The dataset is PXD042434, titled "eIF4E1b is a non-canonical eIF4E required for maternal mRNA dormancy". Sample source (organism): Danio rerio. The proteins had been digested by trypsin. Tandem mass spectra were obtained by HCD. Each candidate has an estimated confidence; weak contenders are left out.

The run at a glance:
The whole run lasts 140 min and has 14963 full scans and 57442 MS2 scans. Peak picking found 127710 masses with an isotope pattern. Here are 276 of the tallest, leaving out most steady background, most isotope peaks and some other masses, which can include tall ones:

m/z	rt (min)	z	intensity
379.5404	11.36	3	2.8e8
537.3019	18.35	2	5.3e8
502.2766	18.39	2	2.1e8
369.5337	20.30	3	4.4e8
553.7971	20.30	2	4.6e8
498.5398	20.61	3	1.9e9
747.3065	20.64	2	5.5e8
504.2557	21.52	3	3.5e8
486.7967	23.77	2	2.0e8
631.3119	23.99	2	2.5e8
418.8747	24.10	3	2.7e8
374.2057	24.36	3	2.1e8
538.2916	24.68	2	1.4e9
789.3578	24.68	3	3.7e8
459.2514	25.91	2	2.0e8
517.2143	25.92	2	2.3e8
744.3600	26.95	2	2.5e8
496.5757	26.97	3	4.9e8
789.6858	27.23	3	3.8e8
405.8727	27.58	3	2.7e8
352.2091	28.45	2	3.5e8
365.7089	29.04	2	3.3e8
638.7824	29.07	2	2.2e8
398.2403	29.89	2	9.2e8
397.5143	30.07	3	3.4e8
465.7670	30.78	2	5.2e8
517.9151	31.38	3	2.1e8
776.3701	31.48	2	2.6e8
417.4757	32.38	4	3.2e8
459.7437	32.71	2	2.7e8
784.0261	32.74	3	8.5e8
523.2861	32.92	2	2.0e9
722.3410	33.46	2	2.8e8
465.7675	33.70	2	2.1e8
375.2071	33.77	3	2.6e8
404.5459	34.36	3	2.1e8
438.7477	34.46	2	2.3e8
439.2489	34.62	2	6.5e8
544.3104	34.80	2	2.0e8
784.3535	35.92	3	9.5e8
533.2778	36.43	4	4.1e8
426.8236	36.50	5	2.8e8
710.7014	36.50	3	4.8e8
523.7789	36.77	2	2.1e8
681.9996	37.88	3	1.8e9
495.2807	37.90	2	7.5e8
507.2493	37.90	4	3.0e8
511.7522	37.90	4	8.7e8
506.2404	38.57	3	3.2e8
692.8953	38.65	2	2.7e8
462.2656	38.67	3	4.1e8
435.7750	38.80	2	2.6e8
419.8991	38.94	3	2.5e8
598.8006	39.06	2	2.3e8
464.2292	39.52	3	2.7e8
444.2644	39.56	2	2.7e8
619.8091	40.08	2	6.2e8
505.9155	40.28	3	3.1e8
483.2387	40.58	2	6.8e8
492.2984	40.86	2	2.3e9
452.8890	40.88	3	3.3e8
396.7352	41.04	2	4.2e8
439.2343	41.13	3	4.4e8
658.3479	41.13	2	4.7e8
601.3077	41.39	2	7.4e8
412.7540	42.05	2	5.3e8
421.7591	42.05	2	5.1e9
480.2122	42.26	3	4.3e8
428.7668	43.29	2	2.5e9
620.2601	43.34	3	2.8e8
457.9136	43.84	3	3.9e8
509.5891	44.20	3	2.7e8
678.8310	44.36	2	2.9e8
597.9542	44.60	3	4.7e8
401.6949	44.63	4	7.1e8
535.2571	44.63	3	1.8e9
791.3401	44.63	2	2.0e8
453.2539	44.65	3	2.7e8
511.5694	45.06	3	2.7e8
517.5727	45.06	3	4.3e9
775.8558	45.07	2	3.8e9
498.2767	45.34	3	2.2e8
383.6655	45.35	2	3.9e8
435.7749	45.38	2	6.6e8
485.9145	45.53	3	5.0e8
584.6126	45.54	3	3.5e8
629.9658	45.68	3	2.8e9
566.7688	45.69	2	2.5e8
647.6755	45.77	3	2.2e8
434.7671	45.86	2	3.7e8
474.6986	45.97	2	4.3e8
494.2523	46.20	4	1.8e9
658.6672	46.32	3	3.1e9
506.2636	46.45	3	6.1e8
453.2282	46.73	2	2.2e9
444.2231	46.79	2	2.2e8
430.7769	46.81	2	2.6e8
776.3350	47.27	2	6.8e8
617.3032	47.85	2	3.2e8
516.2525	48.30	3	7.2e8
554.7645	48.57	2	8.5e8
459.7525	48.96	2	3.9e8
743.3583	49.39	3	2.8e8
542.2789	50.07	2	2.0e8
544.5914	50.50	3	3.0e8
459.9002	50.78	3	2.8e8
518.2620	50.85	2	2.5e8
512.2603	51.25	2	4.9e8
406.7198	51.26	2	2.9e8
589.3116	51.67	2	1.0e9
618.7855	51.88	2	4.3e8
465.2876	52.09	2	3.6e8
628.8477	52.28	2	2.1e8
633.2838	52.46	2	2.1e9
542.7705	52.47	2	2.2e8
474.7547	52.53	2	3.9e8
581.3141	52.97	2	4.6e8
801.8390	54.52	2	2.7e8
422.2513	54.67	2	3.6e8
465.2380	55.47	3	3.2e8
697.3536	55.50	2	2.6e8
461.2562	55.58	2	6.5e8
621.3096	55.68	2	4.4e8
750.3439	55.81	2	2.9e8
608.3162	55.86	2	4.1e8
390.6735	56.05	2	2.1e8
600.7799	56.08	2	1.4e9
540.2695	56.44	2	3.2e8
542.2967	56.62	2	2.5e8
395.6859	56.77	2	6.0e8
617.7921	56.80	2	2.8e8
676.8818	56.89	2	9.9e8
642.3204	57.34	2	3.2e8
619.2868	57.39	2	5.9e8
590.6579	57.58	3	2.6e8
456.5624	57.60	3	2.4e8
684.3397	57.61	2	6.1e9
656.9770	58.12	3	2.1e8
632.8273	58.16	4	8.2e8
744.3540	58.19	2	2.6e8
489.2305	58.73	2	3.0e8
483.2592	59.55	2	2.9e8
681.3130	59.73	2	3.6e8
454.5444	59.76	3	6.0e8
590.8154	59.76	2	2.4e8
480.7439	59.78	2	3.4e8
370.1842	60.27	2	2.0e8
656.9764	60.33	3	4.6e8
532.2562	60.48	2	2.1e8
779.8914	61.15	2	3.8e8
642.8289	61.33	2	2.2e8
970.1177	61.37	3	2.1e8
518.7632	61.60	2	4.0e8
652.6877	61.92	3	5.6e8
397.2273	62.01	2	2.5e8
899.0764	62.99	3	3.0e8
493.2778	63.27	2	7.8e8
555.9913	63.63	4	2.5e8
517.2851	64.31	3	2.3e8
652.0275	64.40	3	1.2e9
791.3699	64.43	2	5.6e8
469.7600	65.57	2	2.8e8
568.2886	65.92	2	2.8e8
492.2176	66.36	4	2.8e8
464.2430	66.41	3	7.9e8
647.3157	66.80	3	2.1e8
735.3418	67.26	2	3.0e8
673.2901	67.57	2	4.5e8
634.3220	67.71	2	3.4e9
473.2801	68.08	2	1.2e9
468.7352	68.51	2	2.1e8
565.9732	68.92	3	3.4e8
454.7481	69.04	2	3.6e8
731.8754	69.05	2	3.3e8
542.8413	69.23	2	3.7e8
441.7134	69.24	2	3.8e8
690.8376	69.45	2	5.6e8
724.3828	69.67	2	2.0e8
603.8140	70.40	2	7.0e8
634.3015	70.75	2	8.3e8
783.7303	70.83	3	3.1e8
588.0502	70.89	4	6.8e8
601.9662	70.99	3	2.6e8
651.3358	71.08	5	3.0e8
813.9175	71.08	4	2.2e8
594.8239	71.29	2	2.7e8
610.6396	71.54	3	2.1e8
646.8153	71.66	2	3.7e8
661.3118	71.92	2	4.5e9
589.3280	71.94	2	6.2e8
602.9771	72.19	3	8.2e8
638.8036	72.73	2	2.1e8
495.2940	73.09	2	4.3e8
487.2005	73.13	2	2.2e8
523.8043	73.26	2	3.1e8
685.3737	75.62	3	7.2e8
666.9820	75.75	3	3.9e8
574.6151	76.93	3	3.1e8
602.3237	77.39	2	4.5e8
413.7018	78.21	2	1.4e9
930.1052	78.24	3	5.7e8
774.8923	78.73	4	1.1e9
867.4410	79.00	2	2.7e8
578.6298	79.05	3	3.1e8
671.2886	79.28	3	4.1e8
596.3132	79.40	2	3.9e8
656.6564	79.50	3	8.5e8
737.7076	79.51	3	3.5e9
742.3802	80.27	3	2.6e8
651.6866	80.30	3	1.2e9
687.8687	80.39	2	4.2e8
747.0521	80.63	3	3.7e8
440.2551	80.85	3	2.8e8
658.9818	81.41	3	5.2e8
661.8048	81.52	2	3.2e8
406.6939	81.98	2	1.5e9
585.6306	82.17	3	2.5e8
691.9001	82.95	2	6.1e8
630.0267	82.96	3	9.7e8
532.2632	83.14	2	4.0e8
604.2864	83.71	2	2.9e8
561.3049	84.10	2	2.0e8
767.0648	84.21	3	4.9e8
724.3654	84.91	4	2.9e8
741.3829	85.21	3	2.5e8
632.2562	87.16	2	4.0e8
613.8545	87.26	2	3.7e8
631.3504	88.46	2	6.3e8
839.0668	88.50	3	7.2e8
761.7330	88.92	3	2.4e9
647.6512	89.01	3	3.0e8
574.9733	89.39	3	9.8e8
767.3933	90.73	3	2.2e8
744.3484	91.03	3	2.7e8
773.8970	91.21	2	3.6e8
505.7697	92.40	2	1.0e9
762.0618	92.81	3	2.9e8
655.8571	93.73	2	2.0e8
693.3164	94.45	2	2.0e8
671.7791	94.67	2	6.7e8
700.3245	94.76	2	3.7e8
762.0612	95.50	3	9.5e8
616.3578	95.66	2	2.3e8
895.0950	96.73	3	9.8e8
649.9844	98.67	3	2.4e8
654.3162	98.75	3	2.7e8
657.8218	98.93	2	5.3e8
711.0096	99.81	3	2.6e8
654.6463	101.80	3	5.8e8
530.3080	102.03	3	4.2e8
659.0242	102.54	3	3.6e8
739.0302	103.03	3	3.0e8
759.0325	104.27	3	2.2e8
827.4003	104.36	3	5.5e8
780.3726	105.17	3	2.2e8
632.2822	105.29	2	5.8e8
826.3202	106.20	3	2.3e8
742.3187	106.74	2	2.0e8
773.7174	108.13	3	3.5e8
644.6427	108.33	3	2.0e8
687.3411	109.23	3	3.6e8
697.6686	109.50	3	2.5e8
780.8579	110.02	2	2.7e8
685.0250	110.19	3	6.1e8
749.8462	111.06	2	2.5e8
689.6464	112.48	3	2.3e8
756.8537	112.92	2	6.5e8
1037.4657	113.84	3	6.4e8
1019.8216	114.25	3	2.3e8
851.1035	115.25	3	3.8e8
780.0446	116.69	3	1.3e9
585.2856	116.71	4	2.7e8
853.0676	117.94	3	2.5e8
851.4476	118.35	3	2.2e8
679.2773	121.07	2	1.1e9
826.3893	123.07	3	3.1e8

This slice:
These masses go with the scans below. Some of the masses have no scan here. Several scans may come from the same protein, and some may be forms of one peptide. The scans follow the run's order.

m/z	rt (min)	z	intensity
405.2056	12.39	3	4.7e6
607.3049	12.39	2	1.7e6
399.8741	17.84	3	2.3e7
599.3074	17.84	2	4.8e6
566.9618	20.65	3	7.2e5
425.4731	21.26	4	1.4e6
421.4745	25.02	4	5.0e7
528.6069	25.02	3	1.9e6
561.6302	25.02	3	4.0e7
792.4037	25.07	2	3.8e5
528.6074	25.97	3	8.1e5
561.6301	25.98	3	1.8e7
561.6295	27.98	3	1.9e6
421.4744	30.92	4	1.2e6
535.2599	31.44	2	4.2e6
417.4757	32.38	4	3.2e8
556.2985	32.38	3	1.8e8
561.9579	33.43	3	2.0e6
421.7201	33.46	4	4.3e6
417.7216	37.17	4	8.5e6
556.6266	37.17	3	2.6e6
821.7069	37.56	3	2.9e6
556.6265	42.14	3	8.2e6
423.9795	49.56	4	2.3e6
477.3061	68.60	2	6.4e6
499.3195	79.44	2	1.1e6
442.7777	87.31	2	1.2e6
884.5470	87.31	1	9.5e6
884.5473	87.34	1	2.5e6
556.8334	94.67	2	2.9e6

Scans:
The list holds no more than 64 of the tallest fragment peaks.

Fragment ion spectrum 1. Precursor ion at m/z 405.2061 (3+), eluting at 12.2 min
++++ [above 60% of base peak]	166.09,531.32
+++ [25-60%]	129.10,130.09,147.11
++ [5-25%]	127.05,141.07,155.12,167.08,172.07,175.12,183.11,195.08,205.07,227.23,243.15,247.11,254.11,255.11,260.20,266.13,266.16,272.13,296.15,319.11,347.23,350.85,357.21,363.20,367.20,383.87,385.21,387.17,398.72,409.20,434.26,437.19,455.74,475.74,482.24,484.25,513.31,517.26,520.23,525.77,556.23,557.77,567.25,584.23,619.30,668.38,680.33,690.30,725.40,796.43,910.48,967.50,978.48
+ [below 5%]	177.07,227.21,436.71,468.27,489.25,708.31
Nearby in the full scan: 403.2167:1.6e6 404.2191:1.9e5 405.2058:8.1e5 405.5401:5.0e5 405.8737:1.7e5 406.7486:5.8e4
Fragment ions:
mz,ion
147.11,y1
260.20,y2
347.23,y3
434.26,y4
531.32,y5
266.16,y5 2+
668.38,y6
725.40,y7
363.20,y7 2+
796.43,y8
398.72,y8 2+
910.48,y9
455.74,y9 2+
967.50,y10
484.25,y10 2+
557.77,y11 2+
247.11,b2
129.10,y1-H2O
130.09,y1-NH3
513.31,y5-H2O
475.74,y10-NH3 2+
525.77,y11-CH4SO 2+
183.11,b2-CH4SO
482.24,b6-CH4SO
619.30,b7-CH4SO
383.87,precursor-CH4SO 3+
172.07,int. GN
177.07,int. M(+15.99)G-CO
205.07,int. M(+15.99)G
254.11,int. PSS-H2O
266.13,int. AGH
272.13,int. PSS
319.11,int. M(+15.99)GN
385.21,int. PSSL
Ranking:
#1 VM(+15.99)GNAGHPSSLK 99%
Source protein: Vitellogenin 1 (vtg1, Q1LWN2)

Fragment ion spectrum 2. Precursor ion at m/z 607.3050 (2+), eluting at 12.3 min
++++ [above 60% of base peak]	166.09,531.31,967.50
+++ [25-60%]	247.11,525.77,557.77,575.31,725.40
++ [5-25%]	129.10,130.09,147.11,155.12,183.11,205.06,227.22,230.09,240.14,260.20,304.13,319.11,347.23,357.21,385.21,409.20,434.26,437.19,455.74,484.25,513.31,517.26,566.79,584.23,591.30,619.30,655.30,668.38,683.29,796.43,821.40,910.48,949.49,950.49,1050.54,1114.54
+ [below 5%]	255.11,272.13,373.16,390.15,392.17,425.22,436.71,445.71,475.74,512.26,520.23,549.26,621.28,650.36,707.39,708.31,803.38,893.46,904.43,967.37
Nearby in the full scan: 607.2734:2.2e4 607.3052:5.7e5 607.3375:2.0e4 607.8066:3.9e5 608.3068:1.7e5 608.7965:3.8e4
Same neutral mass as scan 1, in a different charge state and at about the same time. The peaks in common include scan 1's y6, y7, y8, y9, y9 2+, y10, y10 2+ and y11 2+.
Fragment ions:
mz,ion
147.11,y1
260.20,y2
347.23,y3
434.26,y4
531.31,y5
668.38,y6
725.40,y7
796.43,y8
910.48,y9
455.74,y9 2+
967.50,y10
484.25,y10 2+
1114.54,y11
557.77,y11 2+
247.11,b2
304.13,b3
683.29,b7
129.10,y1-H2O
130.09,y1-NH3
513.31,y5-H2O
650.36,y6-H2O
707.39,y7-H2O
949.49,y10-H2O
475.74,y10-NH3 2+
1050.54,y11-CH4SO
525.77,y11-CH4SO 2+
549.26,y11-NH3 2+
183.11,b2-CH4SO
240.14,b3-CH4SO
425.22,b5-CH4SO
619.30,b7-CH4SO
803.38,b9-CH4SO
655.30,a7
575.31,precursor-CH4SO 2+
205.06,int. M(+15.99)G
272.13,int. PSS
319.11,int. M(+15.99)GN
385.21,int. PSSL
390.15,int. M(+15.99)GNA
950.49,y10-H2O isotope
Ranking:
#1 VM(+15.99)GNAGHPSSLK 99%
Source protein: Vitellogenin 1 (vtg1, Q1LWN2)

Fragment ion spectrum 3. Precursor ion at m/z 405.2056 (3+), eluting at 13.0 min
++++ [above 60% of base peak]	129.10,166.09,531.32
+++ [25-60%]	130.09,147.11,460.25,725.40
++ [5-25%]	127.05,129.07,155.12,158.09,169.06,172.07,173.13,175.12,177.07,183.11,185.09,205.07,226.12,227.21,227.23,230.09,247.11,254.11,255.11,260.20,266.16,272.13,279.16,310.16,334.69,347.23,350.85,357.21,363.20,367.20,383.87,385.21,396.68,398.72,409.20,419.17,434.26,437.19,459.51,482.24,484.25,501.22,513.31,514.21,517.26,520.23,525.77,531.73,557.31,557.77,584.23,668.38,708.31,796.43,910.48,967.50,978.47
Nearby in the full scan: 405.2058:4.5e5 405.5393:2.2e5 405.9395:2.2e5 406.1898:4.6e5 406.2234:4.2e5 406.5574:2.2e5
The same neutral mass as scan 2, in a different charge state. Shared peaks include scan 2's y5, y6, y7, y8, y9, y10, y10 2+ and y11 2+.
Fragment ions:
mz,ion
147.11,y1
260.20,y2
347.23,y3
434.26,y4
531.32,y5
266.16,y5 2+
668.38,y6
334.69,y6 2+
725.40,y7
363.20,y7 2+
796.43,y8
398.72,y8 2+
910.48,y9
967.50,y10
484.25,y10 2+
557.77,y11 2+
247.11,b2
129.10,y1-H2O
130.09,y1-NH3
513.31,y5-H2O
525.77,y11-CH4SO 2+
183.11,b2-CH4SO
482.24,b6-CH4SO
383.87,precursor-CH4SO 3+
254.11,int. PSS-H2O
272.13,int. PSS
385.21,int. PSSL
Ranking:
#1 VM(+15.99)GNAGHPSSLK 99%
Source protein: Vitellogenin 1 (vtg1, Q1LWN2)

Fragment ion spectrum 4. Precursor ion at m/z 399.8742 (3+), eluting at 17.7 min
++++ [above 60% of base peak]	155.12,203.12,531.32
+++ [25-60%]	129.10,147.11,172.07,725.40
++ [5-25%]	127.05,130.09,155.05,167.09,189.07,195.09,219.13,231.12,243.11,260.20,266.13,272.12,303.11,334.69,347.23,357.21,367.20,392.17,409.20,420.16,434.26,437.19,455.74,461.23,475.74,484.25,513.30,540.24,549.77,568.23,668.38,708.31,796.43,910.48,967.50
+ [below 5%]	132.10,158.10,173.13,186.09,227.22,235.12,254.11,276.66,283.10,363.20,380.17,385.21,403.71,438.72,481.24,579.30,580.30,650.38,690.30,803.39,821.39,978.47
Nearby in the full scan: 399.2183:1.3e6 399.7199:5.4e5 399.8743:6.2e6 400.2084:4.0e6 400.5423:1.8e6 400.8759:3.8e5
Against scan 3, this peptide measures about 15.99 Da lighter. The peaks in common include scan 3's y6, y6 2+, y7, y7 2+, y8, y9, y10 and y10 2+. Shifted by that mass, divided by the ion's charge: scan 3's b2 to 231.12, y11 2+ to 549.77.
Fragment ions:
mz,ion
147.11,y1
260.20,y2
347.23,y3
434.26,y4
531.32,y5
668.38,y6
334.69,y6 2+
725.40,y7
363.20,y7 2+
796.43,y8
910.48,y9
455.74,y9 2+
967.50,y10
484.25,y10 2+
549.77,y11 2+
231.12,b2
129.10,y1-H2O
130.09,y1-NH3
513.30,y5-H2O
475.74,y10-NH3 2+
203.12,a2
167.09,int. GH-CO
172.07,int. GN
186.09,int. NA
189.07,int. MG
195.09,int. GH
235.12,int. HP
243.11,int. GNA
254.11,int. PSS-H2O
266.13,int. AGH
272.12,int. PSS
303.11,int. MGN
380.17,int. NAGH
385.21,int. PSSL
Ranking:
#1 VMGNAGHPSSLK 99%
Source protein: Vitellogenin 1 (vtg1, Q1LWN2)

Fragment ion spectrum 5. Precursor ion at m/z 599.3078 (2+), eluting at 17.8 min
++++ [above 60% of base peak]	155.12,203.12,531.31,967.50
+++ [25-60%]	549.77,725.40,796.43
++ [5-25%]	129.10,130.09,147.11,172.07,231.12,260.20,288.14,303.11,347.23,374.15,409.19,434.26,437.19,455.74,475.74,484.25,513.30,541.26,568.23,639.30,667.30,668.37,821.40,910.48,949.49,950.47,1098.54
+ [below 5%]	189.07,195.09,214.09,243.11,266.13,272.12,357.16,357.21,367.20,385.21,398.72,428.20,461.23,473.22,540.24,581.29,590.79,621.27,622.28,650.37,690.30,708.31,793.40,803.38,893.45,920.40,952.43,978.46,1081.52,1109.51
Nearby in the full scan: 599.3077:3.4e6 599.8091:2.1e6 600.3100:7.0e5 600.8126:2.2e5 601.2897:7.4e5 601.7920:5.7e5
The same neutral mass as scan 4, in a different charge state and at about the same time. Recurring here: scan 4's y6, y7, y8, y9, y9 2+, y10, y10 2+ and y11 2+.
Fragment ions:
mz,ion
147.11,y1
260.20,y2
347.23,y3
434.26,y4
531.31,y5
668.37,y6
725.40,y7
796.43,y8
398.72,y8 2+
910.48,y9
455.74,y9 2+
967.50,y10
484.25,y10 2+
1098.54,y11
549.77,y11 2+
231.12,b2
288.14,b3
473.22,b5
667.30,b7
129.10,y1-H2O
130.09,y1-NH3
513.30,y5-H2O
893.45,y9-NH3
949.49,y10-H2O
950.47,y10-NH3
475.74,y10-NH3 2+
1081.52,y11-NH3
541.26,y11-NH3 2+
920.40,b10-H2O
203.12,a2
639.30,a7
590.79,precursor-NH3 2+
172.07,int. GN
189.07,int. MG
195.09,int. GH
243.11,int. GNA
266.13,int. AGH
272.12,int. PSS
303.11,int. MGN
374.15,int. MGNA
385.21,int. PSSL
Ranking:
#1 VMGNAGHPSSLK 99%
Source protein: Vitellogenin 1 (vtg1, Q1LWN2)

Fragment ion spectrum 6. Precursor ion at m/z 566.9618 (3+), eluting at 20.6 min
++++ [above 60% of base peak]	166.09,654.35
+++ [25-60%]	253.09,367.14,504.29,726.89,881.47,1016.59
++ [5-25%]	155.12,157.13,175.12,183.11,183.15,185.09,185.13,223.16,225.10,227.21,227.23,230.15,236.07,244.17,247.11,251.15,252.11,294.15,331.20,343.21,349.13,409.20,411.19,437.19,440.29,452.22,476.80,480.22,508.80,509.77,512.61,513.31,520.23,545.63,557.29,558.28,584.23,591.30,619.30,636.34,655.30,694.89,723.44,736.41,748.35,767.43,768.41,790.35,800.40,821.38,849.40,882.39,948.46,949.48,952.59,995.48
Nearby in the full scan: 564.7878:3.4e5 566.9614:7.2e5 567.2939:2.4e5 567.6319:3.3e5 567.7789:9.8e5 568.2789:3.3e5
Against scan 1, the neutral mass is about 485.27 Da heavier. Recurring here: scan 1's b2. Moved by the same mass, divided by the ion's charge: that scan's y5 to 1016.59 (y9 here), y5 2+ to 508.80 (y9 2+ here), y10 2+ to 726.89 (y14 2+ here), y11 2+ to 800.40 (y15 2+ here).
Fragment ions:
mz,ion
294.15,y2
504.29,y4
1016.59,y9
508.80,y9 2+
726.89,y14 2+
800.40,y15 2+
247.11,b2
230.15,y2-CH4SO
440.29,y4-CH4SO
952.59,y9-CH4SO
476.80,y9-CH4SO 2+
694.89,y14-CH4SO 2+
768.41,y15-CH4SO 2+
183.11,b2-CH4SO
619.30,b7-CH4SO
545.63,precursor-CH4SO 3+
Ranking:
#1 VM(+15.99)GNAGHPSSLKPIM(+15.99)K 90%
Source protein: Vitellogenin 1 (vtg1, Q1LWN2)

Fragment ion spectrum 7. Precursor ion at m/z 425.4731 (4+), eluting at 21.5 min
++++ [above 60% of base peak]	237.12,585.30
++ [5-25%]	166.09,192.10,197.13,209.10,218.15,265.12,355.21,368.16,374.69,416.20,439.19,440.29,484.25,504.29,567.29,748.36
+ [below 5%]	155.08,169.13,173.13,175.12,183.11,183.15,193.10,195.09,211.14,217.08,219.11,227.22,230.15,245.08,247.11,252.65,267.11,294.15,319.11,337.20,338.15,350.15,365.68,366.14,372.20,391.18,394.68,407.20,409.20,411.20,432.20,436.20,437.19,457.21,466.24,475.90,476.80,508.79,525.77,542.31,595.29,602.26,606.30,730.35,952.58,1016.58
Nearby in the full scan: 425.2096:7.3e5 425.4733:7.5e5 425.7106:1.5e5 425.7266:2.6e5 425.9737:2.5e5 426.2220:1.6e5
The same neutral mass as scan 6, in a different charge state. Shared peaks include that scan's b2, y2, y4, y9 and y9 2+.
Fragment ions:
mz,ion
294.15,y2
504.29,y4
252.65,y4 2+
1016.58,y9
508.79,y9 2+
247.11,b2
230.15,y2-CH4SO
440.29,y4-CH4SO
952.58,y9-CH4SO
476.80,y9-CH4SO 2+
183.11,b2-CH4SO
219.11,a2
Ranking:
#1 VM(+15.99)GNAGHPSSLKPIM(+15.99)K 90%
Source protein: Vitellogenin 1 (vtg1, Q1LWN2)

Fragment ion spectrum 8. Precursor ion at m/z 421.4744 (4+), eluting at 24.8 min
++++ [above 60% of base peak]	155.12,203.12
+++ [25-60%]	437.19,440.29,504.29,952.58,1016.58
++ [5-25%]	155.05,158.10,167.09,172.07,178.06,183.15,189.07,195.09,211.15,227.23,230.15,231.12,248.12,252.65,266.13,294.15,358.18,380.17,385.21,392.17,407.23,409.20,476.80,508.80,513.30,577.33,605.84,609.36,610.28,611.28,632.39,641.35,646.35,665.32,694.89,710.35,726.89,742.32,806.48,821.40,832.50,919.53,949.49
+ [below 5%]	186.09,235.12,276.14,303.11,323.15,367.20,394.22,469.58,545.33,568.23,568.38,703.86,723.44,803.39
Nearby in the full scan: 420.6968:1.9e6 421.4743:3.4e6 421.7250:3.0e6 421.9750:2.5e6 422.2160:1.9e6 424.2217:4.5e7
Relative to scan 7, the neutral mass is about 15.99 Da lighter. Shared peaks include scan 7's y2, y4, y4 2+, y9 and y9 2+. Moved by the same mass: scan 7's b2 to 231.12.
Fragment ions:
mz,ion
294.15,y2
407.23,y3
504.29,y4
252.65,y4 2+
632.39,y5
832.50,y7
919.53,y8
1016.58,y9
508.80,y9 2+
577.33,y10 2+
605.84,y11 2+
641.35,y12 2+
726.89,y14 2+
231.12,b2
230.15,y2-CH4SO
276.14,y2-H2O
440.29,y4-CH4SO
952.58,y9-CH4SO
476.80,y9-CH4SO 2+
545.33,y10-CH4SO 2+
609.36,y12-CH4SO 2+
694.89,y14-CH4SO 2+
203.12,a2
266.13,int. AGH
303.11,int. MGN
358.18,int. PIM(+15.99)
380.17,int. NAGH
385.21,int. PSSL
513.30,int. PSSLK
Ranking:
#1 VMGNAGHPSSLKPIM(+15.99)K 99%
Source protein: Vitellogenin 1 (vtg1, Q1LWN2)

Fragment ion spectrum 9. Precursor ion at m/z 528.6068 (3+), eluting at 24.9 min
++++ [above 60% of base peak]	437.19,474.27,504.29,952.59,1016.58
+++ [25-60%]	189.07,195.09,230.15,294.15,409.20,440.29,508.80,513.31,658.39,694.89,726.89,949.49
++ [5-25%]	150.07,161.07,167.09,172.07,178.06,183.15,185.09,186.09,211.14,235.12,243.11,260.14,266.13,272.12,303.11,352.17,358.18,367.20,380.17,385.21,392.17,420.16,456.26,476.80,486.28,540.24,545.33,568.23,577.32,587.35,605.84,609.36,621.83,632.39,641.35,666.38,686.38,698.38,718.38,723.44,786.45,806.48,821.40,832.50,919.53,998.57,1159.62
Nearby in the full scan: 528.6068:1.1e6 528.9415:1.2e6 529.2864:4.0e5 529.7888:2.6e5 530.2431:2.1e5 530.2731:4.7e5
Compared with scan 8, this peptide measures about 99.07 Da lighter. The two peak together, so the shorter may have broken off the longer in the ion source. Shared peaks include that scan's y7, y8, y9, y9 2+, y10 2+, y11 2+, y12 2+ and y14 2+.
Fragment ions:
mz,ion
294.15,y2
504.29,y4
632.39,y5
832.50,y7
919.53,y8
1016.58,y9
508.80,y9 2+
577.32,y10 2+
605.84,y11 2+
641.35,y12 2+
698.38,y13 2+
726.89,y14 2+
189.07,b2
303.11,b3
568.23,b6
230.15,y2-CH4SO
440.29,y4-CH4SO
486.28,y4-H2O
952.59,y9-CH4SO
998.57,y9-H2O
476.80,y9-CH4SO 2+
545.33,y10-CH4SO 2+
609.36,y12-CH4SO 2+
666.38,y13-CH4SO 2+
694.89,y14-CH4SO 2+
718.38,y14-NH3 2+
161.07,a2
540.24,a6
243.11,int. GNA
266.13,int. AGH
272.12,int. PSS
358.18,int. PIM(+15.99)
380.17,int. NAGH
385.21,int. PSSL
513.31,int. PSSLK
Ranking:
#1 MGNAGHPSSLKPIM(+15.99)K 98%
Source protein: Vitellogenin 1 (vtg1, Q1LWN2)

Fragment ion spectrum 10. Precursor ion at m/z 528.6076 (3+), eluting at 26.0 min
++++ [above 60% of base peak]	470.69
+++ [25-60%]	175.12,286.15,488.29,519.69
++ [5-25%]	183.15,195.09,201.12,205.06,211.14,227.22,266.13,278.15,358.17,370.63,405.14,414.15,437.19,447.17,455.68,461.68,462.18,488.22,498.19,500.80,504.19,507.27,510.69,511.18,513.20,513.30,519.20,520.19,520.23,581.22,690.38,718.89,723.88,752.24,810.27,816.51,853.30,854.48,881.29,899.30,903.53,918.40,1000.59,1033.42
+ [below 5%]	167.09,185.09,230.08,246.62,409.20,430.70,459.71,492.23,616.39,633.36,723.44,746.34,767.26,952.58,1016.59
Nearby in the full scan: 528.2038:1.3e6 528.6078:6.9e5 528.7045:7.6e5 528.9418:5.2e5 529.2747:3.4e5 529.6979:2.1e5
Fragment ions:
mz,ion
278.15,y2
488.29,y4
616.39,y5
816.51,y7
903.53,y8
1000.59,y9
500.80,y9 2+
633.36,y12 2+
690.38,y13 2+
718.89,y14 2+
205.06,b2
520.23,b6-CH4SO
507.27,precursor-CH4SO 3+
Ranking:
#1 M(+15.99)GNAGHPSSLKPIMK 99%
Source protein: Vitellogenin 1 (vtg1, Q1LWN2)

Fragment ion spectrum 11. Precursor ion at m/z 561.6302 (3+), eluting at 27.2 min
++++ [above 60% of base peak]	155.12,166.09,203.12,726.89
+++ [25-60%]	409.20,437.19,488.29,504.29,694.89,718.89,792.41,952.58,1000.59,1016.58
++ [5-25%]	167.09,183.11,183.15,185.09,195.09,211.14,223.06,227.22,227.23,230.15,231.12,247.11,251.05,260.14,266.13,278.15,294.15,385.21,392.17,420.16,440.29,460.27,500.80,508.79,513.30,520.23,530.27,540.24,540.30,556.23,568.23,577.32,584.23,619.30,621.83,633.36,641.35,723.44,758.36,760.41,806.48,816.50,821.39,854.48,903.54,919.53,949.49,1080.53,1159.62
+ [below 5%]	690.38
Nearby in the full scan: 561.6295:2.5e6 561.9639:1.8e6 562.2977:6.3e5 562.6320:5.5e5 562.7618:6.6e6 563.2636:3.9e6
Same neutral mass as scan 8, in a different charge state, but 2 min later. Recurring here: scan 8's y2, y4, y8, y9, y9 2+, y10 2+, y12 2+ and y14 2+.
Fragment ions:
mz,ion
294.15,y2
504.29,y4
919.53,y8
460.27,y8 2+
1016.58,y9
508.79,y9 2+
577.32,y10 2+
641.35,y12 2+
726.89,y14 2+
792.41,y15 2+
231.12,b2
230.15,y2-CH4SO
440.29,y4-CH4SO
952.58,y9-CH4SO
694.89,y14-CH4SO 2+
760.41,y15-CH4SO 2+
203.12,a2
540.30,precursor-CH4SO 3+
266.13,int. AGH
385.21,int. PSSL
513.30,int. PSSLK
Ranking:
#1 VMGNAGHPSSLKPIM(+15.99)K 80%
#2 VM(+15.99)GNAGHPSSLKPIMK 20%
Source protein: Vitellogenin 1 (vtg1, Q1LWN2)

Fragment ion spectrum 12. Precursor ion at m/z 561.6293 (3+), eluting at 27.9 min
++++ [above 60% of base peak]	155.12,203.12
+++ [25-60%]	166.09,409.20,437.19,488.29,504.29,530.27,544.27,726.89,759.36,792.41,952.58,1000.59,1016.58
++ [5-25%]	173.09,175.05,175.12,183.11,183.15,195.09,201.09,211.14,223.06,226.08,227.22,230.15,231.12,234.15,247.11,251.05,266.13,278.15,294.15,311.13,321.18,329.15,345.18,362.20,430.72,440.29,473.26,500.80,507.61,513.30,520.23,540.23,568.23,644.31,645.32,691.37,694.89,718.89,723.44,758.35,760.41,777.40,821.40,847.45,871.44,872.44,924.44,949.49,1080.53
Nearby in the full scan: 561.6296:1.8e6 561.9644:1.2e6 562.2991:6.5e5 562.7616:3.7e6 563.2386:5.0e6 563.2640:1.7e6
The same neutral mass as scan 8, in a different charge state, but 3 min later. Shared peaks include that scan's b2, y2, y4, y9 and y14 2+.
Fragment ions:
mz,ion
294.15,y2
504.29,y4
1016.58,y9
726.89,y14 2+
792.41,y15 2+
231.12,b2
230.15,y2-CH4SO
440.29,y4-CH4SO
952.58,y9-CH4SO
694.89,y14-CH4SO 2+
203.12,a2
266.13,int. AGH
513.30,int. PSSLK
Ranking:
#1 VMGNAGHPSSLKPIM(+15.99)K 65%
#2 VM(+15.99)GNAGHPSSLKPIMK 25%
Source protein: Vitellogenin 1 (vtg1, Q1LWN2)

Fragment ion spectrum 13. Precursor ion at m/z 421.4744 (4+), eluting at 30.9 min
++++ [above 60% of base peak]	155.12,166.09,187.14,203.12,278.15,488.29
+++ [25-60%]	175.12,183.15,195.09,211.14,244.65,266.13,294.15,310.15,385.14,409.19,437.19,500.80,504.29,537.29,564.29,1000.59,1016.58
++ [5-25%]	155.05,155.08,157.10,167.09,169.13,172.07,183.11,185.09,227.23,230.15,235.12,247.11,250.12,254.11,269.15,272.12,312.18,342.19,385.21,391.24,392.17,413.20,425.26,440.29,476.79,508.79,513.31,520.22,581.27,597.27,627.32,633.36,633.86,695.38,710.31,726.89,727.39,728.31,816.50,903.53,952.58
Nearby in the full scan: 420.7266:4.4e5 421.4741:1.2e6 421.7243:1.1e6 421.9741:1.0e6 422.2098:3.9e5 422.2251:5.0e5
Against scan 7, the neutral mass is about 15.99 Da lighter. Recurring here: that scan's b2. Shifted by that mass, divided by the ion's charge: that scan's y2 to 278.15, y4 to 488.29, y4 2+ to 244.65, y9 to 1000.59, y9 2+ to 500.80.
Fragment ions:
mz,ion
278.15,y2
391.24,y3
488.29,y4
244.65,y4 2+
816.50,y7
903.53,y8
1000.59,y9
500.80,y9 2+
633.36,y12 2+
247.11,b2
183.11,b2-CH4SO
633.86,y12 2+ isotope
Ranking:
#1 VM(+15.99)GNAGHPSSLKPIMK 99%
Source protein: Vitellogenin 1 (vtg1, Q1LWN2)

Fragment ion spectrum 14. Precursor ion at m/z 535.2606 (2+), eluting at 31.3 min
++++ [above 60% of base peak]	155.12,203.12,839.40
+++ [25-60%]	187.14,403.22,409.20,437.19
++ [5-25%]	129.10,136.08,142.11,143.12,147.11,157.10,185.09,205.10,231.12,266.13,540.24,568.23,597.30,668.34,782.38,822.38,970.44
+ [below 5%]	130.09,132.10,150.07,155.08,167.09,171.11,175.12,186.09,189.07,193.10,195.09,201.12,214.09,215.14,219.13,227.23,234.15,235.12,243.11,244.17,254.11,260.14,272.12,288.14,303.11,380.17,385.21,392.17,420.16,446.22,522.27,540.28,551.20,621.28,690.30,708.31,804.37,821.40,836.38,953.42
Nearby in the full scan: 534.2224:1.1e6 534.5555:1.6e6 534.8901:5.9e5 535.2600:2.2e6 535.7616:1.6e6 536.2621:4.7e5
Relative to scan 4, the neutral mass is about 128.09 Da lighter. Shared peaks include that scan's b2. Moved by the same mass: that scan's y2 to 132.10 (y1 here), y3 to 219.13 (y2 here), y5 to 403.22 (y4 here), y6 to 540.28 (y5 here), y7 to 597.30 (y6 here).
Fragment ions:
mz,ion
132.10,y1
219.13,y2
403.22,y4
540.28,y5
597.30,y6
668.34,y7
782.38,y8
839.40,y9
970.44,y10
231.12,b2
288.14,b3
201.12,y2-H2O
385.21,y4-H2O
522.27,y5-H2O
822.38,y9-NH3
953.42,y10-NH3
203.12,a2
157.10,int. PS-CO
167.09,int. GH-CO
185.09,int. PS
186.09,int. NA
189.07,int. MG
195.09,int. GH
235.12,int. HP
243.11,int. GNA
254.11,int. PSS-H2O
266.13,int. AGH
272.12,int. PSS
303.11,int. MGN
380.17,int. NAGH
Ranking:
#1 VMGNAGHPSSL 99%
Source protein: Vitellogenin 1 (vtg1, Q1LWN2)

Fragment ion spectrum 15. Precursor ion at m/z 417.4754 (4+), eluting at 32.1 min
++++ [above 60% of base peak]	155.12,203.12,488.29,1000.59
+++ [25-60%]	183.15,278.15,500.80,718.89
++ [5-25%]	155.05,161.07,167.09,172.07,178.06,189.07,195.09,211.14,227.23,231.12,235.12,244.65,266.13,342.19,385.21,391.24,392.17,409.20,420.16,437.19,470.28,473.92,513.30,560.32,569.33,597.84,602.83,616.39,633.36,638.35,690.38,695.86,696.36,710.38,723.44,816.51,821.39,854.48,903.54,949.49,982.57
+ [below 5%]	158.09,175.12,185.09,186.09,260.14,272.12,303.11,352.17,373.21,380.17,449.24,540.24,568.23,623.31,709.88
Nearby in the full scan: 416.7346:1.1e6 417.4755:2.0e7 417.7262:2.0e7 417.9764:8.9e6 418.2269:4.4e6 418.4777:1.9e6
Relative to scan 8, the neutral mass is about 16.00 Da lighter. The peaks in common include that scan's b2. Moved by the same mass, divided by the ion's charge: scan 8's y2 to 278.15, y3 to 391.24, y4 to 488.29, y4 2+ to 244.65, y5 to 616.39.
Fragment ions:
mz,ion
278.15,y2
391.24,y3
488.29,y4
244.65,y4 2+
616.39,y5
816.51,y7
903.54,y8
1000.59,y9
500.80,y9 2+
569.33,y10 2+
597.84,y11 2+
633.36,y12 2+
690.38,y13 2+
718.89,y14 2+
231.12,b2
470.28,y4-H2O
982.57,y9-H2O
560.32,y10-H2O 2+
709.88,y14-H2O 2+
710.38,y14-NH3 2+
203.12,a2
260.14,a3
158.09,int. NA-CO
161.07,int. MG-CO
167.09,int. GH-CO
172.07,int. GN
183.15,int. PI-CO
185.09,int. PS
186.09,int. NA
189.07,int. MG
195.09,int. GH
211.14,int. PI
235.12,int. HP
266.13,int. AGH
272.12,int. PSS
303.11,int. MGN
342.19,int. PIM
380.17,int. NAGH
385.21,int. PSSL
513.30,int. PSSLK
Ranking:
#1 VMGNAGHPSSLKPIMK 99%
Source protein: Vitellogenin 1 (vtg1, Q1LWN2)

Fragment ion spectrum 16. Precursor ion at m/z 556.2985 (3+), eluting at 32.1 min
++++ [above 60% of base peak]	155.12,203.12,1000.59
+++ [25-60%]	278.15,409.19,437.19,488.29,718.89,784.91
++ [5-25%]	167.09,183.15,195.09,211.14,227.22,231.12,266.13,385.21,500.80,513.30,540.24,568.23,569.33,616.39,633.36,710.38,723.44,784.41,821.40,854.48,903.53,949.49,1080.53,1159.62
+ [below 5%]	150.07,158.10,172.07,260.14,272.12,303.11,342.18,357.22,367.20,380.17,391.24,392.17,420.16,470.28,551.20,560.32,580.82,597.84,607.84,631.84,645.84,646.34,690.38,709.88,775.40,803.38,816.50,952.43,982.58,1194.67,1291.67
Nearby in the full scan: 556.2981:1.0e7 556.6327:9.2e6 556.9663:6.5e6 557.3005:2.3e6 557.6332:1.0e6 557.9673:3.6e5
The same neutral mass as scan 15, in a different charge state and at about the same time. The peaks in common include scan 15's y8, y9, y9 2+, y10 2+, y11 2+, y12 2+, y13 2+ and y14 2+.
Fragment ions:
mz,ion
278.15,y2
391.24,y3
488.29,y4
616.39,y5
816.50,y7
903.53,y8
1000.59,y9
500.80,y9 2+
569.33,y10 2+
1194.67,y11
597.84,y11 2+
633.36,y12 2+
690.38,y13 2+
718.89,y14 2+
784.41,y15 2+
231.12,b2
470.28,y4-H2O
982.58,y9-H2O
560.32,y10-H2O 2+
709.88,y14-H2O 2+
710.38,y14-NH3 2+
775.40,y15-H2O 2+
203.12,a2
167.09,int. GH-CO
172.07,int. GN
183.15,int. PI-CO
195.09,int. GH
211.14,int. PI
266.13,int. AGH
272.12,int. PSS
303.11,int. MGN
342.18,int. PIM
380.17,int. NAGH
385.21,int. PSSL
513.30,int. PSSLK
784.91,y15 2+ isotope
Ranking:
#1 VMGNAGHPSSLKPIMK 99%
Source protein: Vitellogenin 1 (vtg1, Q1LWN2)

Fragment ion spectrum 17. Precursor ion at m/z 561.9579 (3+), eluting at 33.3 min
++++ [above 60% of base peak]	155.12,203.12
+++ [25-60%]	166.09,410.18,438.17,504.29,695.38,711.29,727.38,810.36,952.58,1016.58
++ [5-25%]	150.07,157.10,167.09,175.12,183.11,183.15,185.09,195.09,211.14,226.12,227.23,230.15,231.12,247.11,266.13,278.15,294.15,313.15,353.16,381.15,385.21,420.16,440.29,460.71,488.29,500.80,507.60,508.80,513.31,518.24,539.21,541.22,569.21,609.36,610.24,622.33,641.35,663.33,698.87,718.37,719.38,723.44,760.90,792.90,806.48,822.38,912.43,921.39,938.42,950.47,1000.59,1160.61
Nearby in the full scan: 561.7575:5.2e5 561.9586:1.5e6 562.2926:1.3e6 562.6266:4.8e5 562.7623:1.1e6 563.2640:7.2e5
Relative to scan 8, the neutral mass is about 0.98 Da heavier. Recurring here: scan 8's b2, y2, y4, y9, y9 2+ and y12 2+. Shifted by that mass, divided by the ion's charge: scan 8's y14 2+ to 727.38.
Fragment ions:
mz,ion
294.15,y2
504.29,y4
1016.58,y9
508.80,y9 2+
641.35,y12 2+
698.87,y13 2+
727.38,y14 2+
792.90,y15 2+
231.12,b2
230.15,y2-CH4SO
440.29,y4-CH4SO
952.58,y9-CH4SO
609.36,y12-CH4SO 2+
695.38,y14-CH4SO 2+
718.37,y14-H2O 2+
760.90,y15-CH4SO 2+
921.39,b10-H2O
203.12,a2
266.13,int. AGH
381.15,int. N(+0.98)AGH
385.21,int. PSSL
513.31,int. PSSLK
Ranking:
#1 VMGN(+0.98)AGHPSSLKPIM(+15.99)K 85%
#2 none of these 15%
Source protein: Vitellogenin 1 (vtg1, Q1LWN2)

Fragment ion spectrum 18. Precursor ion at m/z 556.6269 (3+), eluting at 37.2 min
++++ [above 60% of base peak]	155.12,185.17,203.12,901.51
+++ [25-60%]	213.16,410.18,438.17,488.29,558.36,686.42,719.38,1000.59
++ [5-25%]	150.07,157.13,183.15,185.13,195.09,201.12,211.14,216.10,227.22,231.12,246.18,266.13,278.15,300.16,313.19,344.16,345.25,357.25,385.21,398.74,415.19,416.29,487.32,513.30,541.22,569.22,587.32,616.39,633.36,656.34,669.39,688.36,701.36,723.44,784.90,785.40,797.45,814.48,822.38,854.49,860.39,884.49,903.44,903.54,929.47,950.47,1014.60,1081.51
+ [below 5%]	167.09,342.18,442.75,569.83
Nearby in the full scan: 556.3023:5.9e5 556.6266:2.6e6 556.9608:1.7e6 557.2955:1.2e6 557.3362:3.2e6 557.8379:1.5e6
Against scan 16, the neutral mass is about 0.99 Da heavier. Recurring here: that scan's b2, y2, y4, y5, y8, y9 and y12 2+. Moved by the same mass, divided by the ion's charge: that scan's y14 2+ to 719.38, y15 2+ to 784.90.
Fragment ions:
mz,ion
278.15,y2
488.29,y4
616.39,y5
903.54,y8
1000.59,y9
633.36,y12 2+
719.38,y14 2+
784.90,y15 2+
231.12,b2
203.12,a2
266.13,int. AGH
342.18,int. PIM
385.21,int. PSSL
513.30,int. PSSLK
785.40,y15 2+ isotope
Ranking:
#1 VMGN(+0.98)AGHPSSLKPIMK 95%
Source protein: Vitellogenin 1 (vtg1, Q1LWN2)

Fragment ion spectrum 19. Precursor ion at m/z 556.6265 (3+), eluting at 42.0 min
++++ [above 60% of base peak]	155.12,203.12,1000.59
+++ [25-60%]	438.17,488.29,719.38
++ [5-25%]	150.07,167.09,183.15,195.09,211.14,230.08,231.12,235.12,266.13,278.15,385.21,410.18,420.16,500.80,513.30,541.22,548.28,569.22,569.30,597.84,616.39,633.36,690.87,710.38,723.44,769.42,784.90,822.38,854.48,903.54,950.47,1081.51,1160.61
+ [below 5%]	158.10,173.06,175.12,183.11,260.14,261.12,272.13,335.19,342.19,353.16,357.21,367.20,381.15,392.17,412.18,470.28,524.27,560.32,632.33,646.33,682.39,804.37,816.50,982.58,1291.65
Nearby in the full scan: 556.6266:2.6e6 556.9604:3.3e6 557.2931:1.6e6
The same precursor as scan 18, but 5 min later. The peaks in common include that scan's y2, y4, y5, y8, y9, y12 2+, y14 2+ and y15 2+.
Fragment ions:
mz,ion
278.15,y2
488.29,y4
616.39,y5
816.50,y7
903.54,y8
1000.59,y9
500.80,y9 2+
597.84,y11 2+
633.36,y12 2+
690.87,y13 2+
719.38,y14 2+
784.90,y15 2+
231.12,b2
470.28,y4-H2O
982.58,y9-H2O
560.32,y10-H2O 2+
710.38,y14-H2O 2+
203.12,a2
260.14,a3
167.09,int. GH-CO
173.06,int. GN(+0.98)
183.15,int. PI-CO
195.09,int. GH
211.14,int. PI
235.12,int. HP
266.13,int. AGH
272.13,int. PSS
342.19,int. PIM
381.15,int. N(+0.98)AGH
385.21,int. PSSL
513.30,int. PSSLK
Ranking:
#1 VMGN(+0.98)AGHPSSLKPIMK 99%
Source protein: Vitellogenin 1 (vtg1, Q1LWN2)

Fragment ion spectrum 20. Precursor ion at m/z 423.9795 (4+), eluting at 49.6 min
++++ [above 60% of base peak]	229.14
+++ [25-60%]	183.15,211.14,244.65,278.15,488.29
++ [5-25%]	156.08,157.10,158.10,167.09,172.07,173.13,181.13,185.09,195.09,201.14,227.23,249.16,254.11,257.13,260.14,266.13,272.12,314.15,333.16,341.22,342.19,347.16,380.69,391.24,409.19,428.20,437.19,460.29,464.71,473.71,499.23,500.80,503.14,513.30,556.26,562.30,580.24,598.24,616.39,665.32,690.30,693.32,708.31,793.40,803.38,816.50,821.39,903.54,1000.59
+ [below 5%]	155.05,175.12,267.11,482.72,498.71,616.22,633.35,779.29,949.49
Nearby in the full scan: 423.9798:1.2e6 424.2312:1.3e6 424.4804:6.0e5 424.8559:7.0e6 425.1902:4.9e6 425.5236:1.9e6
Against scan 16, this peptide measures about 26.02 Da heavier. Shared peaks include scan 16's y3, y4, y5, y7, y8, y9, y9 2+ and y12 2+. Moved by the same mass: that scan's b2 to 257.13.
Fragment ions:
mz,ion
278.15,y2
391.24,y3
488.29,y4
244.65,y4 2+
616.39,y5
816.50,y7
903.54,y8
1000.59,y9
500.80,y9 2+
633.35,y12 2+
257.13,b2
314.15,b3
428.20,b4
499.23,b5
556.26,b6
693.32,b7
347.16,b7 2+
482.72,b10 2+
260.14,y2-H2O
473.71,b10-H2O 2+
229.14,a2
665.32,a7
157.10,int. PS-CO
167.09,int. GH-CO
172.07,int. GN
183.15,int. PI-CO
185.09,int. PS
195.09,int. GH
211.14,int. PI
254.11,int. PSS-H2O
266.13,int. AGH
272.12,int. PSS
342.19,int. PIM
513.30,int. PSSLK
Ranking:
#1 (+26.02)-VMGNAGHPSSLKPIMK 80%
#2 none of these 20%
Source protein: Vitellogenin 1 (vtg1, Q1LWN2), if the peptide is right

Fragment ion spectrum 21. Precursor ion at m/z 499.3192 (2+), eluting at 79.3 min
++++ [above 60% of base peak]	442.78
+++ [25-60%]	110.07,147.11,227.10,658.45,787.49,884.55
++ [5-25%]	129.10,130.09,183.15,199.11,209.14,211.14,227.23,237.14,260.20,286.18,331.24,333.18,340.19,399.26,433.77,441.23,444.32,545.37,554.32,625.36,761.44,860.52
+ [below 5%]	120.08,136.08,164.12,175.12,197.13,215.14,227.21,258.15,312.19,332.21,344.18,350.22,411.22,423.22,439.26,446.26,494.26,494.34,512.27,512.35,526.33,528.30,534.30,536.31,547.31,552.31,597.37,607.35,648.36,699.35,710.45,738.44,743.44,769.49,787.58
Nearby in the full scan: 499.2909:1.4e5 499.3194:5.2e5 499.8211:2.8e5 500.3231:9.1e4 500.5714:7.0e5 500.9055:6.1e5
Fragment ions:
mz,ion
147.11,y1
260.20,y2
331.24,y3
444.32,y4
545.37,y5
658.45,y6
787.49,y7
884.55,y8
442.78,y8 2+
211.14,b2
340.19,b3
554.32,b5
738.44,b7
129.10,y1-H2O
130.09,y1-NH3
769.49,y7-H2O
433.77,y8-H2O 2+
536.31,b5-H2O
183.15,a2
312.19,a3
526.33,a5
710.45,a7
197.13,int. IT-H2O
199.11,int. PE-CO
215.14,int. IT
227.10,int. PE
286.18,int. TLA
344.18,int. EIT
399.26,int. ITLA
441.23,int. PEIT
625.36,int. PEITLA
Ranking:
#1 IPEITLALK 99%
Source protein: Vitellogenin 1 (vtg1, Q1LWN2)

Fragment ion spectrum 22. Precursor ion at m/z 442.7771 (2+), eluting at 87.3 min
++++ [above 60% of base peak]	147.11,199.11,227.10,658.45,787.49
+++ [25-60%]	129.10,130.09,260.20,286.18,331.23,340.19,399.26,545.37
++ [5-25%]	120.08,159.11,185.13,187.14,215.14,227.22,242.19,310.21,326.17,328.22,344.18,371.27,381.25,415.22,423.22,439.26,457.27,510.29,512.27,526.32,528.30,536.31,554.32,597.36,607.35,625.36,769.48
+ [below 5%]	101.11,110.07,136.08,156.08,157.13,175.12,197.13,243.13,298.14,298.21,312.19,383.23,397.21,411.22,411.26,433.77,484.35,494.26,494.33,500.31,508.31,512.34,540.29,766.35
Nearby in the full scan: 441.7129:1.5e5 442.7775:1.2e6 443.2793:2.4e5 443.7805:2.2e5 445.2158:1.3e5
Relative to scan 21, the neutral mass is about 113.08 Da lighter. Recurring here: scan 21's y1, y2, y3, y5, y6 and y7. Moved by the same mass: that scan's b3 to 227.10 (b2 here), b7 to 625.36 (b6 here).
Fragment ions:
mz,ion
147.11,y1
260.20,y2
331.23,y3
545.37,y5
658.45,y6
787.49,y7
227.10,b2
340.19,b3
554.32,b5
625.36,b6
129.10,y1-H2O
130.09,y1-NH3
242.19,y2-H2O
769.48,y7-H2O
423.22,b4-H2O
536.31,b5-H2O
607.35,b6-H2O
199.11,a2
312.19,a3
526.32,a5
597.36,a6
433.77,precursor-H2O 2+
157.13,int. LA-CO
185.13,int. LA
187.14,int. IT-CO
197.13,int. IT-H2O
215.14,int. IT
243.13,int. EI
286.18,int. TLA
298.21,int. LAL
310.21,int. ITL-H2O
326.17,int. EIT-H2O
328.22,int. ITL
344.18,int. EIT
399.26,int. ITLA
457.27,int. EITL
101.11,imm K
Ranking:
#1 PEITLALK 99%
Source protein: Vitellogenin 1 (vtg1, Q1LWN2)

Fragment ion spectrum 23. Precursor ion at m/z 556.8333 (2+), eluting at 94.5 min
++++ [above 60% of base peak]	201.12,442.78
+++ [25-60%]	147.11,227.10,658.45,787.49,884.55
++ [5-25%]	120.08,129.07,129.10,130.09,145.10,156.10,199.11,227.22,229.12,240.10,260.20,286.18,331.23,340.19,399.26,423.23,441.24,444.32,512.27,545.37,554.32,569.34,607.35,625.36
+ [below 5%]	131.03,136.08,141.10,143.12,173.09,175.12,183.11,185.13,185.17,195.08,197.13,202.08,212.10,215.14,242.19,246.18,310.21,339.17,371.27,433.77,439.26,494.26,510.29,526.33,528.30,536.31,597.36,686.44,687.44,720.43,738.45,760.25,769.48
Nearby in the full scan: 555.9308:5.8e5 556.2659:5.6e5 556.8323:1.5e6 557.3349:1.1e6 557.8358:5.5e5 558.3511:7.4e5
Compared with scan 21, this peptide measures about 115.03 Da heavier. Shared peaks include that scan's y2, y3, y4, y5, y6, y7, y8 and y8 2+.
Fragment ions:
mz,ion
147.11,y1
260.20,y2
331.23,y3
444.32,y4
545.37,y5
658.45,y6
787.49,y7
884.55,y8
442.78,y8 2+
229.12,b2
129.10,y1-H2O
130.09,y1-NH3
242.19,y2-H2O
769.48,y7-H2O
433.77,y8-H2O 2+
201.12,a2
185.13,int. LA
197.13,int. IT-H2O
199.11,int. PE-CO
215.14,int. IT
227.10,int. PE
286.18,int. TLA
340.19,int. IPE
399.26,int. ITLA
441.24,int. PEIT
554.32,int. PEITL
625.36,int. PEITLA
Ranking:
#1 DIPEITLALK 99%
Source protein: Vitellogenin 1 (vtg1, Q1LWN2)

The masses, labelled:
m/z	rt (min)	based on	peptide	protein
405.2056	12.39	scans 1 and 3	VM(+15.99)GNAGHPSSLK	vtg1
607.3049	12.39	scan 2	VM(+15.99)GNAGHPSSLK	vtg1
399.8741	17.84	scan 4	VMGNAGHPSSLK	vtg1
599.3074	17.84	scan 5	VMGNAGHPSSLK	vtg1
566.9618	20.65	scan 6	VM(+15.99)GNAGHPSSLKPIM(+15.99)K	vtg1
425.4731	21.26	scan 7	VM(+15.99)GNAGHPSSLKPIM(+15.99)K	vtg1
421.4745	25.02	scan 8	VMGNAGHPSSLKPIM(+15.99)K	vtg1
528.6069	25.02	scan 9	MGNAGHPSSLKPIM(+15.99)K	vtg1
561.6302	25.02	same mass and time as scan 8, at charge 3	VMGNAGHPSSLKPIM(+15.99)K	vtg1
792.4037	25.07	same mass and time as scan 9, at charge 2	MGNAGHPSSLKPIM(+15.99)K	vtg1
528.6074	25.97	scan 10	M(+15.99)GNAGHPSSLKPIMK	vtg1
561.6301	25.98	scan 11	VMGNAGHPSSLKPIM(+15.99)K (site uncertain)	vtg1
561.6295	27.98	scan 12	VMGNAGHPSSLKPIM(+15.99)K (site uncertain)	vtg1
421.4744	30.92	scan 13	VM(+15.99)GNAGHPSSLKPIMK	vtg1
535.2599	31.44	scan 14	VMGNAGHPSSL	vtg1
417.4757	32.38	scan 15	VMGNAGHPSSLKPIMK	vtg1
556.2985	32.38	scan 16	VMGNAGHPSSLKPIMK	vtg1
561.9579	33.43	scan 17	VMGN(+0.98)AGHPSSLKPIM(+15.99)K	vtg1
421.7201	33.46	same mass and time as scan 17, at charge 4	VMGN(+0.98)AGHPSSLKPIM(+15.99)K	vtg1
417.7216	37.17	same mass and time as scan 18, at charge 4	VMGN(+0.98)AGHPSSLKPIMK	vtg1
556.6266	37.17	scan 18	VMGN(+0.98)AGHPSSLKPIMK	vtg1
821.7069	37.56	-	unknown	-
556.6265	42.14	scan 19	VMGN(+0.98)AGHPSSLKPIMK	vtg1
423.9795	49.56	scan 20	(+26.02)-VMGNAGHPSSLKPIMK (uncertain)	vtg1, if the peptide is right
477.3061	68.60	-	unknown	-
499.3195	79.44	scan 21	IPEITLALK	vtg1
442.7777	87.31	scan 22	PEITLALK	vtg1
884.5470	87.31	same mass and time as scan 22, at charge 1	PEITLALK	vtg1
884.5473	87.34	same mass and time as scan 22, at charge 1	PEITLALK	vtg1
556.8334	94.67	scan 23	DIPEITLALK	vtg1

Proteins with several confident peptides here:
- Scans 1, 2, 3, 4, 5, 6, 7, 8, 9, 10, 11, 12, 13, 14, 15, 16, 17, 18, 19, 21, 22 and 23: 7 peptides of Vitellogenin 1 (vtg1, Q1LWN2). These scans cover residues 473-498 of its 1362 residues. Scan 20 may belong here too.